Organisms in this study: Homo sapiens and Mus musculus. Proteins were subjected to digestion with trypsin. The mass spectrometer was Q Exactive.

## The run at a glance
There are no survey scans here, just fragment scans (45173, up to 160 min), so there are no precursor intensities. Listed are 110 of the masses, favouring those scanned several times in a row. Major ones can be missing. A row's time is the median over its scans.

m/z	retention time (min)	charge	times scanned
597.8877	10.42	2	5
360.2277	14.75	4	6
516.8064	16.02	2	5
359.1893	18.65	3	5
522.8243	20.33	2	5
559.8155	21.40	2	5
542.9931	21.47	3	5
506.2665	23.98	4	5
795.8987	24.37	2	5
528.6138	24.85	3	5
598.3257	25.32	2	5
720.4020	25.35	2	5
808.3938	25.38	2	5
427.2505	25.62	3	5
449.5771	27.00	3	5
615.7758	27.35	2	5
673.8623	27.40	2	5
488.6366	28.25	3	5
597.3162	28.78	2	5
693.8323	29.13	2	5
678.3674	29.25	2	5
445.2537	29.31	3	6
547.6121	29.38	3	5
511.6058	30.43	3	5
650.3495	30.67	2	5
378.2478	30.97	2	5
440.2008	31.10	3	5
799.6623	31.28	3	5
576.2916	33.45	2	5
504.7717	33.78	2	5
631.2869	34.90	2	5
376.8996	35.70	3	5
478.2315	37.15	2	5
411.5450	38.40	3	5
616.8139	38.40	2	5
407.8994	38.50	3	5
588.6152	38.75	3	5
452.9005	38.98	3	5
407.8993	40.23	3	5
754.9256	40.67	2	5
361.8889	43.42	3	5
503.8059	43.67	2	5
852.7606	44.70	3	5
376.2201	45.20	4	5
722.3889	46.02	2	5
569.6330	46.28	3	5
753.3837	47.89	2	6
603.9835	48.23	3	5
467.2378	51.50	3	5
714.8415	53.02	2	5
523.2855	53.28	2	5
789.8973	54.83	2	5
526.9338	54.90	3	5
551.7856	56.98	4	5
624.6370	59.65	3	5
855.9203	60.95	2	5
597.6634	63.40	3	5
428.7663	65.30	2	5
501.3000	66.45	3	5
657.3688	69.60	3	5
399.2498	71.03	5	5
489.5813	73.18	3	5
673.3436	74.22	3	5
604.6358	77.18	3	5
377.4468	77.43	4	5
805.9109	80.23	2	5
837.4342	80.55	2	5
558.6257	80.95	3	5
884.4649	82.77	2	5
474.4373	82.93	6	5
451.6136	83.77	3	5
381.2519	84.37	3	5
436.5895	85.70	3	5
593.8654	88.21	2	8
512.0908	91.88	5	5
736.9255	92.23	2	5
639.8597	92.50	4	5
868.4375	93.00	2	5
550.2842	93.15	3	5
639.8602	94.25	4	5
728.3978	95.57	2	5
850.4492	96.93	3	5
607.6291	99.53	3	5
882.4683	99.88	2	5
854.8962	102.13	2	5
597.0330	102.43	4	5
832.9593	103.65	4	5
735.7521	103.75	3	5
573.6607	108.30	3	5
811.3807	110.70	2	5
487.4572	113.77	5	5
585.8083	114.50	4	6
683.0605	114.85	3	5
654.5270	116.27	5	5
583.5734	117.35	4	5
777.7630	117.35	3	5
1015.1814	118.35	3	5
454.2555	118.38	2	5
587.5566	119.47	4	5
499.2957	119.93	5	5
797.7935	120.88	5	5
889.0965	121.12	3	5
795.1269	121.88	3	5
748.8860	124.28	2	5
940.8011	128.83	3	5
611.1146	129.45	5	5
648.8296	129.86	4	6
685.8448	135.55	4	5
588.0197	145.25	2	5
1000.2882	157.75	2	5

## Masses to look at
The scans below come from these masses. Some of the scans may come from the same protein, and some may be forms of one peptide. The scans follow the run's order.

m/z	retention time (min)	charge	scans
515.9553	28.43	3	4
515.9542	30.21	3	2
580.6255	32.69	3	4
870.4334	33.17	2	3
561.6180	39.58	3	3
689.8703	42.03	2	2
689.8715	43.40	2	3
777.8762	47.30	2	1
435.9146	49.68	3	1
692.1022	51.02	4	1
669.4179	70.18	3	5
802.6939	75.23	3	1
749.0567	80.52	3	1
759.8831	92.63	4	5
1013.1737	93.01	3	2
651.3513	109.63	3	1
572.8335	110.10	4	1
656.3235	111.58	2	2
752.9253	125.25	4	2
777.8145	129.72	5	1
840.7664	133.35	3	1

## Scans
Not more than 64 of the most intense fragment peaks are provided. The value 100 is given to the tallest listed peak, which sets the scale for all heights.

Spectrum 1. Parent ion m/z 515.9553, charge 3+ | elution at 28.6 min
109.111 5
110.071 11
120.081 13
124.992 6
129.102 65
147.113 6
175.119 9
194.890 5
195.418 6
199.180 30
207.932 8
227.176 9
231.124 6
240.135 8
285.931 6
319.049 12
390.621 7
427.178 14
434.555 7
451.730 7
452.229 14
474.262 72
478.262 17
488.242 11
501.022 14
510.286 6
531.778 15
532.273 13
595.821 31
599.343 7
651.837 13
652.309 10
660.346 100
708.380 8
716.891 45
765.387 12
First choice: ILEKDKRTQQMR, 0.99
Source protein: DNA-directed RNA polymerase, mitochondrial (POLRMT, O00411)
Fragment ions: 175.119 (y1) | 199.180 (a2) | 227.176 (b2) | 474.262 (y7(2+)) | 478.262 (y11(3+)) | 510.286 (precursor-17(3+)) | 531.778 (y8(2+)) | 595.821 (y9(2+)) | 599.343 (b5) | 651.837 (y10-17(2+)) | 660.346 (y10(2+)) | 708.380 (y11-17(2+)) | 716.891 (y11(2+))

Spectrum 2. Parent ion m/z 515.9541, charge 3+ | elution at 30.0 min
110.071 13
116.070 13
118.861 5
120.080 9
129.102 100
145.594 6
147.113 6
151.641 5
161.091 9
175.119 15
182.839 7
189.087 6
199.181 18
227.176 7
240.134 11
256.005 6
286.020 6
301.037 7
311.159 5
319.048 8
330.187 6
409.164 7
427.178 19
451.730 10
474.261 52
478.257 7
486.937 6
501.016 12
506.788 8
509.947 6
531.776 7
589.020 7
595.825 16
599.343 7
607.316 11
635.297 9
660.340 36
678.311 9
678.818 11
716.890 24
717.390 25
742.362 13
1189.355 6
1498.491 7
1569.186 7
The same precursor as scan 1. Shared peaks include that scan's b5, y1, y7(2+), y8(2+), y9(2+), y10(2+), y11(2+) and y11(3+).
First choice: ILEKDKRTQQMR, 0.99
Source protein: DNA-directed RNA polymerase, mitochondrial (POLRMT, O00411)
Fragment ions: 175.119 (y1) | 199.181 (a2) | 227.176 (b2) | 474.261 (y7(2+)) | 478.257 (y11(3+)) | 509.947 (precursor-18(3+)) | 531.776 (y8(2+)) | 595.825 (y9(2+)) | 599.343 (b5) | 660.340 (y10(2+)) | 716.890 (y11(2+)) | 717.390 (y11(2+)+i)

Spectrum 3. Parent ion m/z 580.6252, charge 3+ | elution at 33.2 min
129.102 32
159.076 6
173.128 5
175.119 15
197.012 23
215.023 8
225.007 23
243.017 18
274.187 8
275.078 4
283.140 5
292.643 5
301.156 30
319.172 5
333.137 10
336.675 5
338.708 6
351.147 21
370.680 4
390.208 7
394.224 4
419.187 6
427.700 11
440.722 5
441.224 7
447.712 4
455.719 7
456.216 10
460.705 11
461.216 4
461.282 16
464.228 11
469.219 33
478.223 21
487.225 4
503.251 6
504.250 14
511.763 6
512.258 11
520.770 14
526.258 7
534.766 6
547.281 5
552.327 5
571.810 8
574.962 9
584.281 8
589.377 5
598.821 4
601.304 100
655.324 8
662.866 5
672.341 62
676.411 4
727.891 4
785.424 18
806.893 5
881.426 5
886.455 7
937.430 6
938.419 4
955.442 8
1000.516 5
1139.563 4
First choice: KSNIHC[Carbamidomethyl]NTIAPNAGSR, 0.99
Source protein: Peroxisomal multifunctional enzyme type 2 (HSD17B4, P51659)
Fragment ions: 175.119 (y1) | 275.078 (internal-C[Carbamidomethyl]N) | 283.140 (internal-APN) | 292.643 (y6-17(2+)) | 301.156 (y6(2+)) | 319.172 (y3) | 336.675 (y7(2+)) | 370.680 (b6(2+)) | 390.208 (y4) | 419.187 (b7-17(2+)) | 427.700 (b7(2+)) | 469.219 (b8-18(2+)) | 478.223 (b8(2+)) | 487.225 (y5-17) | 504.250 (y5) | 526.258 (b9-17(2+)) | 534.766 (b9(2+)) | 584.281 (y6-17) | 601.304 (y6) | 672.341 (y7) | 785.424 (y8) | 937.430 (b8-18) | 938.419 (b8-17) | 955.442 (b8) | 1000.516 (y10) | 1139.563 (b10)

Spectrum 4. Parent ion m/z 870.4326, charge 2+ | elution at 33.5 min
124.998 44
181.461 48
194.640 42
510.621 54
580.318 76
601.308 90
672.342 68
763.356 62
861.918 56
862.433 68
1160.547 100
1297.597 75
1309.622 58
First choice: KSNIHC[Carbamidomethyl]NTIAPNAGSR, 0.90
Source protein: Peroxisomal multifunctional enzyme type 2 (HSD17B4, P51659)
Fragment ions: 580.318 (b5) | 601.308 (y6) | 672.342 (y7) | 861.918 (precursor-17(2+)) | 1160.547 (y11) | 1297.597 (y12)

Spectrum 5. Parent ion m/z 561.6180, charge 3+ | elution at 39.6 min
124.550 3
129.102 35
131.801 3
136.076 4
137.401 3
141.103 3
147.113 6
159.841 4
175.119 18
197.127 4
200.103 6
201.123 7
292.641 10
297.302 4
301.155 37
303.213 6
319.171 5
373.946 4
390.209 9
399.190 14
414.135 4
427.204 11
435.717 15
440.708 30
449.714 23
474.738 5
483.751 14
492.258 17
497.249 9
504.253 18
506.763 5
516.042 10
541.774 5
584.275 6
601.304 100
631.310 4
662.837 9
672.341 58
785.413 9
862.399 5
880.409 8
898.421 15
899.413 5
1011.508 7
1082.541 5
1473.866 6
Compared with scan 3, the neutral mass is about 57.02 Da lighter. Shared peaks include that scan's y1, y3, y4, y5, y6, y6(2+) and y7. Shifted by that mass, divided by the ion's charge: scan 3's b7(2+) to 399.190, b8 to 898.421, b8(2+) to 449.714, b10 to 1082.541.
First choice: KSNIHCNTIAPNAGSR, 0.99
Source protein: Peroxisomal multifunctional enzyme type 2 (HSD17B4, P51659)
Fragment ions: 175.119 (y1) | 292.641 (y6-17(2+)) | 301.155 (y6(2+)) | 319.171 (y3) | 390.209 (y4) | 399.190 (b7(2+)) | 440.708 (b8-18(2+)) | 449.714 (b8(2+)) | 497.249 (b9-18(2+)) | 504.253 (y5) | 541.774 (b10(2+)) | 584.275 (y6-17) | 601.304 (y6) | 672.341 (y7) | 880.409 (b8-18) | 898.421 (b8) | 1011.508 (b9) | 1082.541 (b10)

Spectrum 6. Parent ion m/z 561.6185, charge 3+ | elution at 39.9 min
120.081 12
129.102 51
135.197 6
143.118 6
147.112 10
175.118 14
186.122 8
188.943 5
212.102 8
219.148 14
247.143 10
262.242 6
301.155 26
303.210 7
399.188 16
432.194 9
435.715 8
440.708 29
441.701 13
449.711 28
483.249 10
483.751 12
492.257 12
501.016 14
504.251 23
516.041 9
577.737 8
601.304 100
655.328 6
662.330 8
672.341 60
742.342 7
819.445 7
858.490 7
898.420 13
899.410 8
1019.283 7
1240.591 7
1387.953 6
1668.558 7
The same precursor as scan 5 and at about the same time. The peaks in common include that scan's b7(2+), b8, b8(2+), y1, y5, y6, y6(2+) and y7.
First choice: KSNIHCNTIAPNAGSR, 0.90
Source protein: Peroxisomal multifunctional enzyme type 2 (HSD17B4, P51659)
Fragment ions: 175.118 (y1) | 212.102 (internal-PN) | 301.155 (y6(2+)) | 399.188 (b7(2+)) | 440.708 (b8-18(2+)) | 449.711 (b8(2+)) | 504.251 (y5) | 601.304 (y6) | 672.341 (y7) | 898.420 (b8) | 1240.591 (y12)

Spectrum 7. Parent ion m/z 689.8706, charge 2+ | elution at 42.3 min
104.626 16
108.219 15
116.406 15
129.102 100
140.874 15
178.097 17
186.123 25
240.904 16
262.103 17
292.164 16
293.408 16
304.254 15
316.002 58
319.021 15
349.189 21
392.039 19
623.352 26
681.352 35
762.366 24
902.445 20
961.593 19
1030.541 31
First choice: GKYKAALKADAQD, 0.90
Source protein: Small ribosomal subunit protein mS25 (MRPS25, P82663)
Fragment ions: 186.123 (b2) | 262.103 (y2) | 349.189 (b3) | 623.352 (b12(2+)) | 681.352 (precursor-17(2+)) | 902.445 (y9) | 1030.541 (y10)

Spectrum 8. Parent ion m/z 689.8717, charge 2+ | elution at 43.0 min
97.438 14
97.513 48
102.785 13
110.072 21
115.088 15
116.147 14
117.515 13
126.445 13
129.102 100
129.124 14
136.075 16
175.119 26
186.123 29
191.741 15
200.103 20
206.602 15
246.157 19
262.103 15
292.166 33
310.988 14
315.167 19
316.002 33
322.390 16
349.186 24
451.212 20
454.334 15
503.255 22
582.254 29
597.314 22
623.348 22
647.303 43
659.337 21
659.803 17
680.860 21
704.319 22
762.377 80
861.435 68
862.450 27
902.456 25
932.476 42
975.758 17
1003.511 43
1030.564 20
The same precursor as scan 7. The peaks in common include scan 7's b2, b3, b12(2+), y2, y9 and y10.
First choice: GKYKAALKADAQD, 0.95
Source protein: Small ribosomal subunit protein mS25 (MRPS25, P82663)
Fragment ions: 136.075 (imm(Y)) | 186.123 (b2) | 262.103 (y2) | 315.167 (internal-KAD) | 349.186 (b3) | 597.314 (y11(2+)) | 623.348 (b12(2+)) | 647.303 (y6) | 680.860 (precursor-18(2+)) | 902.456 (y9) | 1030.564 (y10)
Probably co-isolated: TTTAAAVASTGPSSR (2+), giving 175.119 (y1) | 503.255 (y5) | 762.377 (y8) | 932.476 (y10) | 1003.511 (y11)

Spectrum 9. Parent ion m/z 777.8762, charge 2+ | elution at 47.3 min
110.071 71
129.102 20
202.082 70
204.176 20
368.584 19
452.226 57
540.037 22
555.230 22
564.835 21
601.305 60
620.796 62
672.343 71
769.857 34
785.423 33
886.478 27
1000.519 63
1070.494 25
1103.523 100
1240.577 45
Relative to scan 6, the neutral mass is about 128.10 Da lighter. The peaks in common include scan 6's y6, y7 and y12.
First choice: SNIHCNTIAPNAGSR, 0.99
Source protein: Peroxisomal multifunctional enzyme type 2 (HSD17B4, P51659)
Fragment ions: 110.071 (imm(H)) | 202.082 (b2) | 452.226 (b4) | 555.230 (b5) | 601.305 (y6) | 620.796 (y12(2+)) | 672.343 (y7) | 785.423 (y8) | 886.478 (y9) | 1000.519 (y10) | 1103.523 (y11) | 1240.577 (y12)

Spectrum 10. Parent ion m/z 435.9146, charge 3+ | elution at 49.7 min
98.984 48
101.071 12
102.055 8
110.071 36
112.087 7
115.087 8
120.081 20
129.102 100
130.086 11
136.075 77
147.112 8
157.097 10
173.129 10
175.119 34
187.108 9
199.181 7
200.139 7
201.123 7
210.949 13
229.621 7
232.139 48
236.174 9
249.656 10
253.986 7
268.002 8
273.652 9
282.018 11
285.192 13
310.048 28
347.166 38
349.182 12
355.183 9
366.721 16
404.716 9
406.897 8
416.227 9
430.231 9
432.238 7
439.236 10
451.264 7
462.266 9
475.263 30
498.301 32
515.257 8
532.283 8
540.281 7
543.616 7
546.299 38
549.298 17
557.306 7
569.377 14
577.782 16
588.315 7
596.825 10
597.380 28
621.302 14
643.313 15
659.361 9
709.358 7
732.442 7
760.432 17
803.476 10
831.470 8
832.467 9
First choice: LLRDVYAKDGR, 0.99
Source protein: DNA-directed RNA polymerase, mitochondrial (POLRMT, O00411)
Fragment ions: 112.087 (imm(R-17)) | 136.075 (imm(Y)) | 175.119 (y1) | 199.181 (a2) | 200.139 (internal-AK) | 229.621 (y4-17(2+)) | 232.139 (y2) | 249.656 (b4(2+)) | 273.652 (y5(2+)) | 347.166 (y3) | 355.183 (y6(2+)) | 404.716 (y7(2+)) | 430.231 (precursor-17(3+)) | 462.266 (internal-VYAK) | 475.263 (y4) | 498.301 (b4) | 540.281 (y9(2+)) | 546.299 (y5) | 557.306 (b10-18(2+)) | 588.315 (y10-17(2+)) | 596.825 (y10(2+)) | 709.358 (y6) | 732.442 (a6) | 760.432 (b6) | 803.476 (a7) | 831.470 (b7)

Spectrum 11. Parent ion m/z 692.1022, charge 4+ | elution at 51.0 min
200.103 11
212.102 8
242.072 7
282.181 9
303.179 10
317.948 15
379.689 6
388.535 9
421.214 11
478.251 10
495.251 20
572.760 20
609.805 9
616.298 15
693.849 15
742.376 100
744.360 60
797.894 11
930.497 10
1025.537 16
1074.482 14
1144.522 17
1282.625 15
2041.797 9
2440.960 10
First choice: RATASEQPLAQEPPASGGSPATTKEQR, 0.90
Source protein: Ladinin-1 (LAD1, O00515)
Fragment ions: 200.103 (internal-AQ) | 282.181 (internal-PLA) | 303.179 (y2) | 421.214 (b8(2+)) | 495.251 (y15(3+)) | 609.805 (y12(2+)) | 616.298 (b6) | 693.849 (y14(2+)) | 742.376 (y15(2+)) | 744.360 (b7) | 797.894 (y16-18(2+)) | 930.497 (y8) | 1025.537 (b10) | 1282.625 (b12)

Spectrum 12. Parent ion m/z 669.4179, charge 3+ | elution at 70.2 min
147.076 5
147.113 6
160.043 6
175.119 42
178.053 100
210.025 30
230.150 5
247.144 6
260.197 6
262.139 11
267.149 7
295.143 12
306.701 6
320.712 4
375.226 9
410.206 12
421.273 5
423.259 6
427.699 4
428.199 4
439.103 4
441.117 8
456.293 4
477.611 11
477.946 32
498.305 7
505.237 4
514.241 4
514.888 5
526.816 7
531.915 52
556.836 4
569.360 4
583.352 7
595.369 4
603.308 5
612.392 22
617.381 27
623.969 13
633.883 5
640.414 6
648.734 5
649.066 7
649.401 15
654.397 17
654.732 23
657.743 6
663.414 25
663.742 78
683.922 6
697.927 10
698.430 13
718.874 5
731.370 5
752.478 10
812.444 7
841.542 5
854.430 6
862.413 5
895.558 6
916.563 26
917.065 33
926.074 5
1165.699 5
First choice: VMLPKAALLVTTRPRALR, 0.60
Source protein: NACHT, LRR and PYD domains-containing protein 2 (NLRP2, Q9NX02), if the peptide is right
Fragment ions: 175.119 (y1) | 306.701 (y5(2+)) | 526.816 (y9-17(2+)) | 569.360 (b11(2+)) | 583.352 (y10-17(2+)) | 595.369 (y5-17) | 612.392 (y5) | 663.414 (precursor-18(3+)) | 663.742 (precursor-17(3+)) | 697.927 (b13(2+)) | 698.430 (b13(2+)+i) | 916.563 (b17(2+)) | 917.065 (b17(2+)+i) | 1165.699 (y10-17)

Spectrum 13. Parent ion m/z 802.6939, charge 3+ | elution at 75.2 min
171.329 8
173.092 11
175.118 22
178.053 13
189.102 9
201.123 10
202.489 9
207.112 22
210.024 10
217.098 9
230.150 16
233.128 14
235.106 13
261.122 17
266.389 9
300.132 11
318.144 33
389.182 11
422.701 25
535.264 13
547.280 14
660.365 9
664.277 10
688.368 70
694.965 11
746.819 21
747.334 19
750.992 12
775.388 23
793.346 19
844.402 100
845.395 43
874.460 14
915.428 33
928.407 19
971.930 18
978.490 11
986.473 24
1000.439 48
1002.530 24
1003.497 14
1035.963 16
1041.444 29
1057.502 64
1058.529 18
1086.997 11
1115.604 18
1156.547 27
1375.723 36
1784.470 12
First choice: FSTAGSSGSDESHVAAAPPDIC[Carbamidomethyl]SR, 0.99
Source protein: Cobalamin trafficking protein CblD (MMADHC, Q9H3L0)
Fragment ions: 173.092 (internal-TA) | 175.118 (y1) | 207.112 (a2) | 217.098 (b2-18) | 235.106 (b2) | 318.144 (b3-18) | 389.182 (b4-18) | 422.701 (y7(2+)) | 535.264 (y4) | 747.334 (y6) | 844.402 (y7) | 915.428 (y8) | 928.407 (y18(2+)) | 971.930 (y19(2+)) | 986.473 (y9) | 1000.439 (y20(2+)) | 1035.963 (y21(2+)) | 1057.502 (y10)

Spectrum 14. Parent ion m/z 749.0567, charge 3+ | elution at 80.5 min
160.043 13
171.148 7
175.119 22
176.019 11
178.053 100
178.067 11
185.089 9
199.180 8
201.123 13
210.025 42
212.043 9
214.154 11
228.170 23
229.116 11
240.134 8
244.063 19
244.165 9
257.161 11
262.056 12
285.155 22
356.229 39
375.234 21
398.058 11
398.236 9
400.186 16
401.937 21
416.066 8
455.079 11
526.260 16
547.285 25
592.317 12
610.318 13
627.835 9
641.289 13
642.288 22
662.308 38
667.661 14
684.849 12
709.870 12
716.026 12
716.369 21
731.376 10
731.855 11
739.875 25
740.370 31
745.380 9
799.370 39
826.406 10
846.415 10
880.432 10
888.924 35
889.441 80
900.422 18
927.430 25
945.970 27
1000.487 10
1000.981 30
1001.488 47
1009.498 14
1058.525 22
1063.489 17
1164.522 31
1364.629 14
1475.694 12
First choice: VKQIGGGIQSITYTHN[Deamidated]GDISR, 0.99
Source protein: DNA-directed RNA polymerase, mitochondrial (POLRMT, O00411)
Fragment ions: 175.119 (y1) | 228.170 (b2) | 285.155 (internal-IGGG) | 356.229 (b3) | 375.234 (y3) | 400.186 (y7(2+)) | 547.285 (y5) | 662.308 (y6) | 799.370 (y7) | 888.924 (y17(2+)) | 900.422 (y8) | 1000.487 (y19-18(2+)) | 1000.981 (y19-17(2+)) | 1001.488 (y19-17(2+)+i) | 1009.498 (y19(2+)) | 1063.489 (y9) | 1164.522 (y10) | 1364.629 (y12) | 1475.694 (y13-17)

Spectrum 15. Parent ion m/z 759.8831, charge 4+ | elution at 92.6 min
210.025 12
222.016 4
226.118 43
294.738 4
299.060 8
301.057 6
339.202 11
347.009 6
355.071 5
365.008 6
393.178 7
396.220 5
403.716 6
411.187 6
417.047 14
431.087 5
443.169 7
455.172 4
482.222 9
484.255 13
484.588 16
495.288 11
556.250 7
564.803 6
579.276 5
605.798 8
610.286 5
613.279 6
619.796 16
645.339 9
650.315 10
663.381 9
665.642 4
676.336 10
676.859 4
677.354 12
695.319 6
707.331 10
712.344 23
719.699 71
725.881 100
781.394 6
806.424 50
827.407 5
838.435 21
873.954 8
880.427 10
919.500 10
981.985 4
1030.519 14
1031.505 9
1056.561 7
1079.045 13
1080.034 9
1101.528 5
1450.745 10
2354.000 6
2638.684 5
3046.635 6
First choice: GC[Carbamidomethyl]PQLGVPAPPSEAPQPPEAHLPHSAAPAR, 0.90
Source protein: DNA-directed RNA polymerase, mitochondrial (POLRMT, O00411)
Fragment ions: 226.118 (internal-PQ) | 339.202 (internal-PQL) | 403.716 (y8(2+)) | 411.187 (internal-PPSE) | 443.169 (b4) | 482.222 (internal-PPSEA) | 484.255 (y14(3+)) | 484.588 (y14(3+)+i) | 495.288 (internal-PQLGV) | 556.250 (b5) | 579.276 (internal-PAPPSE) | 610.286 (internal-PSEAPQ) | 613.279 (b6) | 645.339 (internal-PPEAHL) | 677.354 (y13(2+)) | 695.319 (b7-17) | 712.344 (b7) | 719.699 (y21(3+)) | 725.881 (y14(2+)) | 781.394 (y15-17(2+)) | 806.424 (y8) | 838.435 (y16(2+)) | 873.954 (y17(2+)) | 880.427 (b9) | 919.500 (y9) | 981.985 (y19(2+)) | 1030.519 (y20(2+)) | 1056.561 (y10) | 1079.045 (y21(2+)) | 1450.745 (y14)

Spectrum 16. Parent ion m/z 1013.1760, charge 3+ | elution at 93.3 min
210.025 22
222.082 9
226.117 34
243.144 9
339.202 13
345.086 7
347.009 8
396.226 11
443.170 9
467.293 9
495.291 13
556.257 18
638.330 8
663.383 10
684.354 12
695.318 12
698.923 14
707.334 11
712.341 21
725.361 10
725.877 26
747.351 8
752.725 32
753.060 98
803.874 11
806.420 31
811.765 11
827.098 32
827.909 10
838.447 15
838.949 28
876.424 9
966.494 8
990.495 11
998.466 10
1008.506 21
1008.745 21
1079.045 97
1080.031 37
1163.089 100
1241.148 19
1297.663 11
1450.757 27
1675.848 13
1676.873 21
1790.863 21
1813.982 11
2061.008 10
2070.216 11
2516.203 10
First choice: GC[Carbamidomethyl]PQLGVPAPPSEAPQPPEAHLPHSAAPAR as its M+1 isotope, 0.90
Source protein: DNA-directed RNA polymerase, mitochondrial (POLRMT, O00411)
Fragment ions: 243.144 (y5(2+)) | 339.202 (internal-PQL) | 396.226 (internal-PQLG) | 443.170 (b4) | 495.291 (internal-PQLGV) | 556.257 (b5) | 695.318 (b7-17) | 712.341 (b7) | 725.877 (y14(2+)) | 806.420 (y8) | 838.447 (y16(2+)) | 838.949 (y16(2+)+i) | 1079.045 (y21(2+)) | 1163.089 (y23(2+)) | 1241.148 (y25(2+)) | 1297.663 (y26(2+)) | 1450.757 (y14) | 1675.848 (y16)

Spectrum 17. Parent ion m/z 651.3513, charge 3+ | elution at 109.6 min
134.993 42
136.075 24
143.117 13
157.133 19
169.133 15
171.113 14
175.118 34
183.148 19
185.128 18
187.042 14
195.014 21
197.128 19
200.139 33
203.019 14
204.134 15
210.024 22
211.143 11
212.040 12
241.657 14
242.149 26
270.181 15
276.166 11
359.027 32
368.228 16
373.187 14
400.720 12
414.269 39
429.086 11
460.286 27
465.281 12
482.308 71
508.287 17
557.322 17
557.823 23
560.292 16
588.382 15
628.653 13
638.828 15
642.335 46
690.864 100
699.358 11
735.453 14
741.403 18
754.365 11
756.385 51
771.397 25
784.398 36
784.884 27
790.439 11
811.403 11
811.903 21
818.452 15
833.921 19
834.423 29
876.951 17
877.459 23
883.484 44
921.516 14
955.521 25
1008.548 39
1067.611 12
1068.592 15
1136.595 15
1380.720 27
First choice: AKLQMPFQSGEFKALTR, 0.99
Source protein: DNA-directed RNA polymerase, mitochondrial (POLRMT, O00411)
Fragment ions: 175.118 (y1) | 200.139 (b2) | 276.166 (y2) | 368.228 (y6(2+)) | 373.187 (internal-LQM) | 414.269 (internal-KALT) | 460.286 (y4) | 560.292 (y10-17(2+)) | 588.382 (y5) | 642.335 (y11(2+)) | 690.864 (y12(2+)) | 735.453 (y6) | 756.385 (y13(2+)) | 811.403 (y14-18(2+)) | 811.903 (y14-17(2+)) | 876.951 (y15(2+)) | 877.459 (y15(2+)+i) | 921.516 (y8) | 1008.548 (y9) | 1136.595 (y10) | 1380.720 (y12)

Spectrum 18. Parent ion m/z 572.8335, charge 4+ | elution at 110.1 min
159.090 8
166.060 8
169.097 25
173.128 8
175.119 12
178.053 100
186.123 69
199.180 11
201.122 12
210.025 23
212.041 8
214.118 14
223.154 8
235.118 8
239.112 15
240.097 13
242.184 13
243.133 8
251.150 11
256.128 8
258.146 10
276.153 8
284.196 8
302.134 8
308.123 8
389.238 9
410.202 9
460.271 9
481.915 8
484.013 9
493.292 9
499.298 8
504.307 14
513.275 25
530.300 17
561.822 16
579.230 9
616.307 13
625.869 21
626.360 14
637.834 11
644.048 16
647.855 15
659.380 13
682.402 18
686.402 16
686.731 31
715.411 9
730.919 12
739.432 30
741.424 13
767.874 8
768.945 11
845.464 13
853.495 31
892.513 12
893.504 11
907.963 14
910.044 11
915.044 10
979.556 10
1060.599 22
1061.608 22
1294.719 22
First choice: NVQQIGILKPHPAYVQLLEK, 0.90
Source protein: DNA-directed RNA polymerase, mitochondrial (POLRMT, O00411)
Fragment ions: 186.123 (a2) | 214.118 (b2) | 258.146 (y2-18) | 276.153 (y2) | 284.196 (internal-IGI) | 389.238 (y3) | 647.855 (y11(2+)) | 853.495 (y15(2+)) | 892.513 (y7) | 910.044 (y16(2+)) | 1060.599 (y9) | 1061.608 (y9+i) | 1294.719 (y11)

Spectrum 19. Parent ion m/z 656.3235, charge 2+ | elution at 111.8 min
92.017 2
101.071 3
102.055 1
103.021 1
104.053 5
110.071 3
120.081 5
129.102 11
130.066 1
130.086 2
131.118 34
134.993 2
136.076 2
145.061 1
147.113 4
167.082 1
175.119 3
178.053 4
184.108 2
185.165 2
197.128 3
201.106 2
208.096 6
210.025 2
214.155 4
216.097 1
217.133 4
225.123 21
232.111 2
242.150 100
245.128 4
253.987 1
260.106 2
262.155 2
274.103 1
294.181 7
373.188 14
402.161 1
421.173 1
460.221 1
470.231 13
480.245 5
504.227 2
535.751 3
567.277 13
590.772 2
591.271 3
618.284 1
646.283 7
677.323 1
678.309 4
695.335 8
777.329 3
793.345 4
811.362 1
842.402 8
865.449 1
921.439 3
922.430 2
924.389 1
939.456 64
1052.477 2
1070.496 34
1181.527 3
First choice: LQMPFQSGEFK, 0.99
Source protein: DNA-directed RNA polymerase, mitochondrial (POLRMT, O00411)
Fragment ions: 101.071 (imm(Q)) | 102.055 (imm(E)) | 104.053 (imm(M)) | 120.081 (imm(F)) | 129.102 (y1-18) | 130.086 (y1-17) | 145.061 (internal-SG) | 147.113 (y1) | 214.155 (a2) | 216.097 (internal-QS) | 217.133 (internal-PF-28) | 225.123 (b2-17) | 232.111 (internal-QM-28) | 242.150 (b2) | 245.128 (internal-PF) | 260.106 (internal-QM) | 274.103 (internal-SGE) | 294.181 (y2) | 373.188 (b3) | 402.161 (internal-QSGE) | 421.173 (internal-SGEF) | 460.221 (internal-PFQS) | 470.231 (y8(2+)) | 480.245 (y4) | 504.227 (internal-QMPF) | 535.751 (y9(2+)) | 567.277 (y5) | 590.772 (y10-18(2+)) | 591.271 (y10-17(2+)) | 646.283 (internal-PFQSGE) | 677.323 (y6-18) | 678.309 (y6-17) | 695.335 (y6) | 842.402 (y7) | 921.439 (y8-18) | 922.430 (y8-17) | 939.456 (y8) | 1052.477 (y9-18) | 1070.496 (y9) | 1181.527 (y10-17)

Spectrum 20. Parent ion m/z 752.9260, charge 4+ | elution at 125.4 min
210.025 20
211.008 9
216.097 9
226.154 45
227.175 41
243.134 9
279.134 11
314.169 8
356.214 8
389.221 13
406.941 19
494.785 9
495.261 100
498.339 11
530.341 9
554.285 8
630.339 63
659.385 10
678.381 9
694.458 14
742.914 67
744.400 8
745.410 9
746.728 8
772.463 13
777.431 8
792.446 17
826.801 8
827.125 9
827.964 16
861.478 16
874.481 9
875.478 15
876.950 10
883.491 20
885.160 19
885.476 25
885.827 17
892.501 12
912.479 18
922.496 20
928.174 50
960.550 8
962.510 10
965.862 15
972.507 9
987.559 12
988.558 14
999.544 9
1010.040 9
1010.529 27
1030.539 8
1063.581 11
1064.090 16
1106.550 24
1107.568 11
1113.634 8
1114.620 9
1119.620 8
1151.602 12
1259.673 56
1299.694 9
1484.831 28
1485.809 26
First choice: ILEASQLKETLQAVPKPGAFDLEQVKR, 0.99
Source protein: DNA-directed RNA polymerase, mitochondrial (POLRMT, O00411)
Fragment ions: 216.097 (internal-SQ) | 226.154 (internal-PK) | 227.175 (b2) | 243.134 (internal-LE) | 314.169 (internal-LEA) | 356.214 (b3) | 530.341 (y4) | 630.339 (y11(2+)) | 659.385 (y5) | 742.914 (y13(2+)) | 772.463 (y6) | 792.446 (y14(2+)) | 827.125 (b23(3+)) | 827.964 (y15(2+)) | 861.478 (y23(3+)) | 883.491 (y16-17(2+)) | 885.160 (y24(3+)) | 928.174 (y25(3+)) | 965.862 (y26(3+)) | 1063.581 (y19(2+)) | 1064.090 (y19(2+)+i) | 1259.673 (y11) | 1484.831 (y13)

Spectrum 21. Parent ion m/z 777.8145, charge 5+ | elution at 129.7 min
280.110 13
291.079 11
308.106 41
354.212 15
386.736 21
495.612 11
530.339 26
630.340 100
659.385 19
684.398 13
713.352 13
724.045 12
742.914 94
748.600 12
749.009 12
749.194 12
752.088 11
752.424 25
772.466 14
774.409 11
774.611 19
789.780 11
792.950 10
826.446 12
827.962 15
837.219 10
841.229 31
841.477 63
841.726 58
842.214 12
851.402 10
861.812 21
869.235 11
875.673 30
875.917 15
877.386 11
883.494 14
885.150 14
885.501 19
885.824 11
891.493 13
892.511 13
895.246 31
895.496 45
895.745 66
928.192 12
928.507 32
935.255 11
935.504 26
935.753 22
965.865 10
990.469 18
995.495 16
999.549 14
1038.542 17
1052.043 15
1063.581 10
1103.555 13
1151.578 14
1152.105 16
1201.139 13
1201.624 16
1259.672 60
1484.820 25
Relative to scan 20, this peptide measures about 876.36 Da heavier. Shared peaks include scan 20's y11, y11(2+), y13, y13(2+), y15(2+), y19(2+), y24(3+) and y26(3+). Shifted by that mass: scan 20's b2 to 1103.555 (b9 here).
First choice: FC[Carbamidomethyl]SEPQKILEASQLKETLQAVPKPGAFDLEQVKR, 0.99
Source protein: DNA-directed RNA polymerase, mitochondrial (POLRMT, O00411)
Fragment ions: 280.110 (a2) | 308.106 (b2) | 354.212 (internal-PQK) | 386.736 (y6(2+)) | 495.612 (y13(3+)) | 530.339 (y4) | 630.340 (y11(2+)) | 659.385 (y5) | 742.914 (y13(2+)) | 752.088 (y20(3+)) | 752.424 (y20(3+)+i) | 772.466 (y6) | 774.409 (precursor-17(5+)) | 774.611 (precursor-17(5+)+i) | 789.780 (y21(3+)) | 827.962 (y15(2+)) | 877.386 (b7) | 885.150 (y24(3+)) | 965.865 (y26(3+)) | 990.469 (b8) | 995.495 (b17(2+)) | 1038.542 (b28(3+)) | 1052.043 (b18(2+)) | 1063.581 (y19(2+)) | 1103.555 (b9) | 1151.578 (b20(2+)) | 1259.672 (y11) | 1484.820 (y13)

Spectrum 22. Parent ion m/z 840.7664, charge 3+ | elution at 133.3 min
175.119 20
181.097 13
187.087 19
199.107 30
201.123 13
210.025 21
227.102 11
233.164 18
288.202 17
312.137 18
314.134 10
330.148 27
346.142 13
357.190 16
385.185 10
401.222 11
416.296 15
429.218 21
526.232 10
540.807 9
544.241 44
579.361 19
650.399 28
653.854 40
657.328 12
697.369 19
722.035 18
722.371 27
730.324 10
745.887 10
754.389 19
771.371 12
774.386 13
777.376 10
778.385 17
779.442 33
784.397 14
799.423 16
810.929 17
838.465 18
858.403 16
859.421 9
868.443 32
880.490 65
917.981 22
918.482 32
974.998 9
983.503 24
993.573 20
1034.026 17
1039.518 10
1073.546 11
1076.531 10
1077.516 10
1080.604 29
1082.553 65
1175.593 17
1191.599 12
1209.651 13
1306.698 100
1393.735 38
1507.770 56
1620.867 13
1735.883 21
First choice: AVWPTMVDINSPESLTEAYKLR, 0.99
Source protein: Peroxisomal acyl-coenzyme A oxidase 1 (ACOX1, Q15067)
Fragment ions: 175.119 (y1) | 181.097 (internal-PT-18) | 199.107 (internal-PT) | 201.123 (internal-SL) | 227.102 (internal-PE) | 288.202 (y2) | 312.137 (internal-PTM-18) | 314.134 (internal-SPE) | 330.148 (internal-PTM) | 346.142 (internal-MVD) | 357.190 (b3) | 385.185 (internal-WPT) | 416.296 (y3) | 429.218 (internal-PTMV) | 540.807 (y9(2+)) | 544.241 (internal-PTMVD) | 579.361 (y4) | 650.399 (y5) | 653.854 (y11(2+)) | 657.328 (internal-PTMVDI) | 697.369 (y12(2+)) | 722.035 (y19(3+)) | 722.371 (y19(3+)+i) | 745.887 (y13-17(2+)) | 754.389 (y13(2+)) | 779.442 (y6) | 810.929 (y14(2+)) | 868.443 (y15(2+)) | 880.490 (y7) | 917.981 (y16(2+)) | 918.482 (y16(2+)+i) | 974.998 (y17-17(2+)) | 983.503 (y17(2+)) | 993.573 (y8) | 1034.026 (y18(2+)) | 1073.546 (y19-18(2+)) | 1080.604 (y9) | 1082.553 (y19(2+)) | 1175.593 (y20(2+)) | 1209.651 (y10) | 1306.698 (y11) | 1393.735 (y12) | 1507.770 (y13) | 1620.867 (y14) | 1735.883 (y15)

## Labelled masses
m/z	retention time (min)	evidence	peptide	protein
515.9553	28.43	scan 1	ILEKDKRTQQMR	POLRMT
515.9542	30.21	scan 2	ILEKDKRTQQMR	POLRMT
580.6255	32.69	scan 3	KSNIHC[Carbamidomethyl]NTIAPNAGSR	HSD17B4
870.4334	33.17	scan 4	KSNIHC[Carbamidomethyl]NTIAPNAGSR	HSD17B4
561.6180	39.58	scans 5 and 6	KSNIHCNTIAPNAGSR	HSD17B4
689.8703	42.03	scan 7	GKYKAALKADAQD	MRPS25
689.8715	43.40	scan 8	GKYKAALKADAQD	MRPS25
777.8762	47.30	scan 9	SNIHCNTIAPNAGSR	HSD17B4
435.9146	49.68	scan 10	LLRDVYAKDGR	POLRMT
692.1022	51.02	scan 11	RATASEQPLAQEPPASGGSPATTKEQR	LAD1
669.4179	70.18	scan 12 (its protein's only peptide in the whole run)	VMLPKAALLVTTRPRALR (uncertain)	NLRP2, if the peptide is right (rests on one peptide)
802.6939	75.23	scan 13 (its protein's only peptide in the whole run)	FSTAGSSGSDESHVAAAPPDIC[Carbamidomethyl]SR	MMADHC (rests on one peptide)
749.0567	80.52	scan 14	VKQIGGGIQSITYTHN[Deamidated]GDISR	POLRMT
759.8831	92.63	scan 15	GC[Carbamidomethyl]PQLGVPAPPSEAPQPPEAHLPHSAAPAR	POLRMT
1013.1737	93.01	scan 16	GC[Carbamidomethyl]PQLGVPAPPSEAPQPPEAHLPHSAAPAR as its M+1 isotope	POLRMT
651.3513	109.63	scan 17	AKLQMPFQSGEFKALTR	POLRMT
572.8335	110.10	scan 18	NVQQIGILKPHPAYVQLLEK	POLRMT
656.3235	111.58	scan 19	LQMPFQSGEFK	POLRMT
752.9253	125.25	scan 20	ILEASQLKETLQAVPKPGAFDLEQVKR	POLRMT
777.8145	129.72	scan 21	FC[Carbamidomethyl]SEPQKILEASQLKETLQAVPKPGAFDLEQVKR	POLRMT
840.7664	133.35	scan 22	AVWPTMVDINSPESLTEAYKLR	ACOX1

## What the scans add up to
- Scans 1, 2, 10, 14, 15, 16, 17, 18, 19, 20 and 21: 9 peptides of DNA-directed RNA polymerase, mitochondrial (POLRMT, O00411). These scans cover residues 125-136, 142-158, 373-383, 614-633, 725-754, 1088-1108 and 1191-1224 of its 1230 residues.
- Scans 3, 4, 5, 6 and 9: 2 peptides of Peroxisomal multifunctional enzyme type 2 (HSD17B4, P51659). These scans cover residues 184-199 of its 736 residues.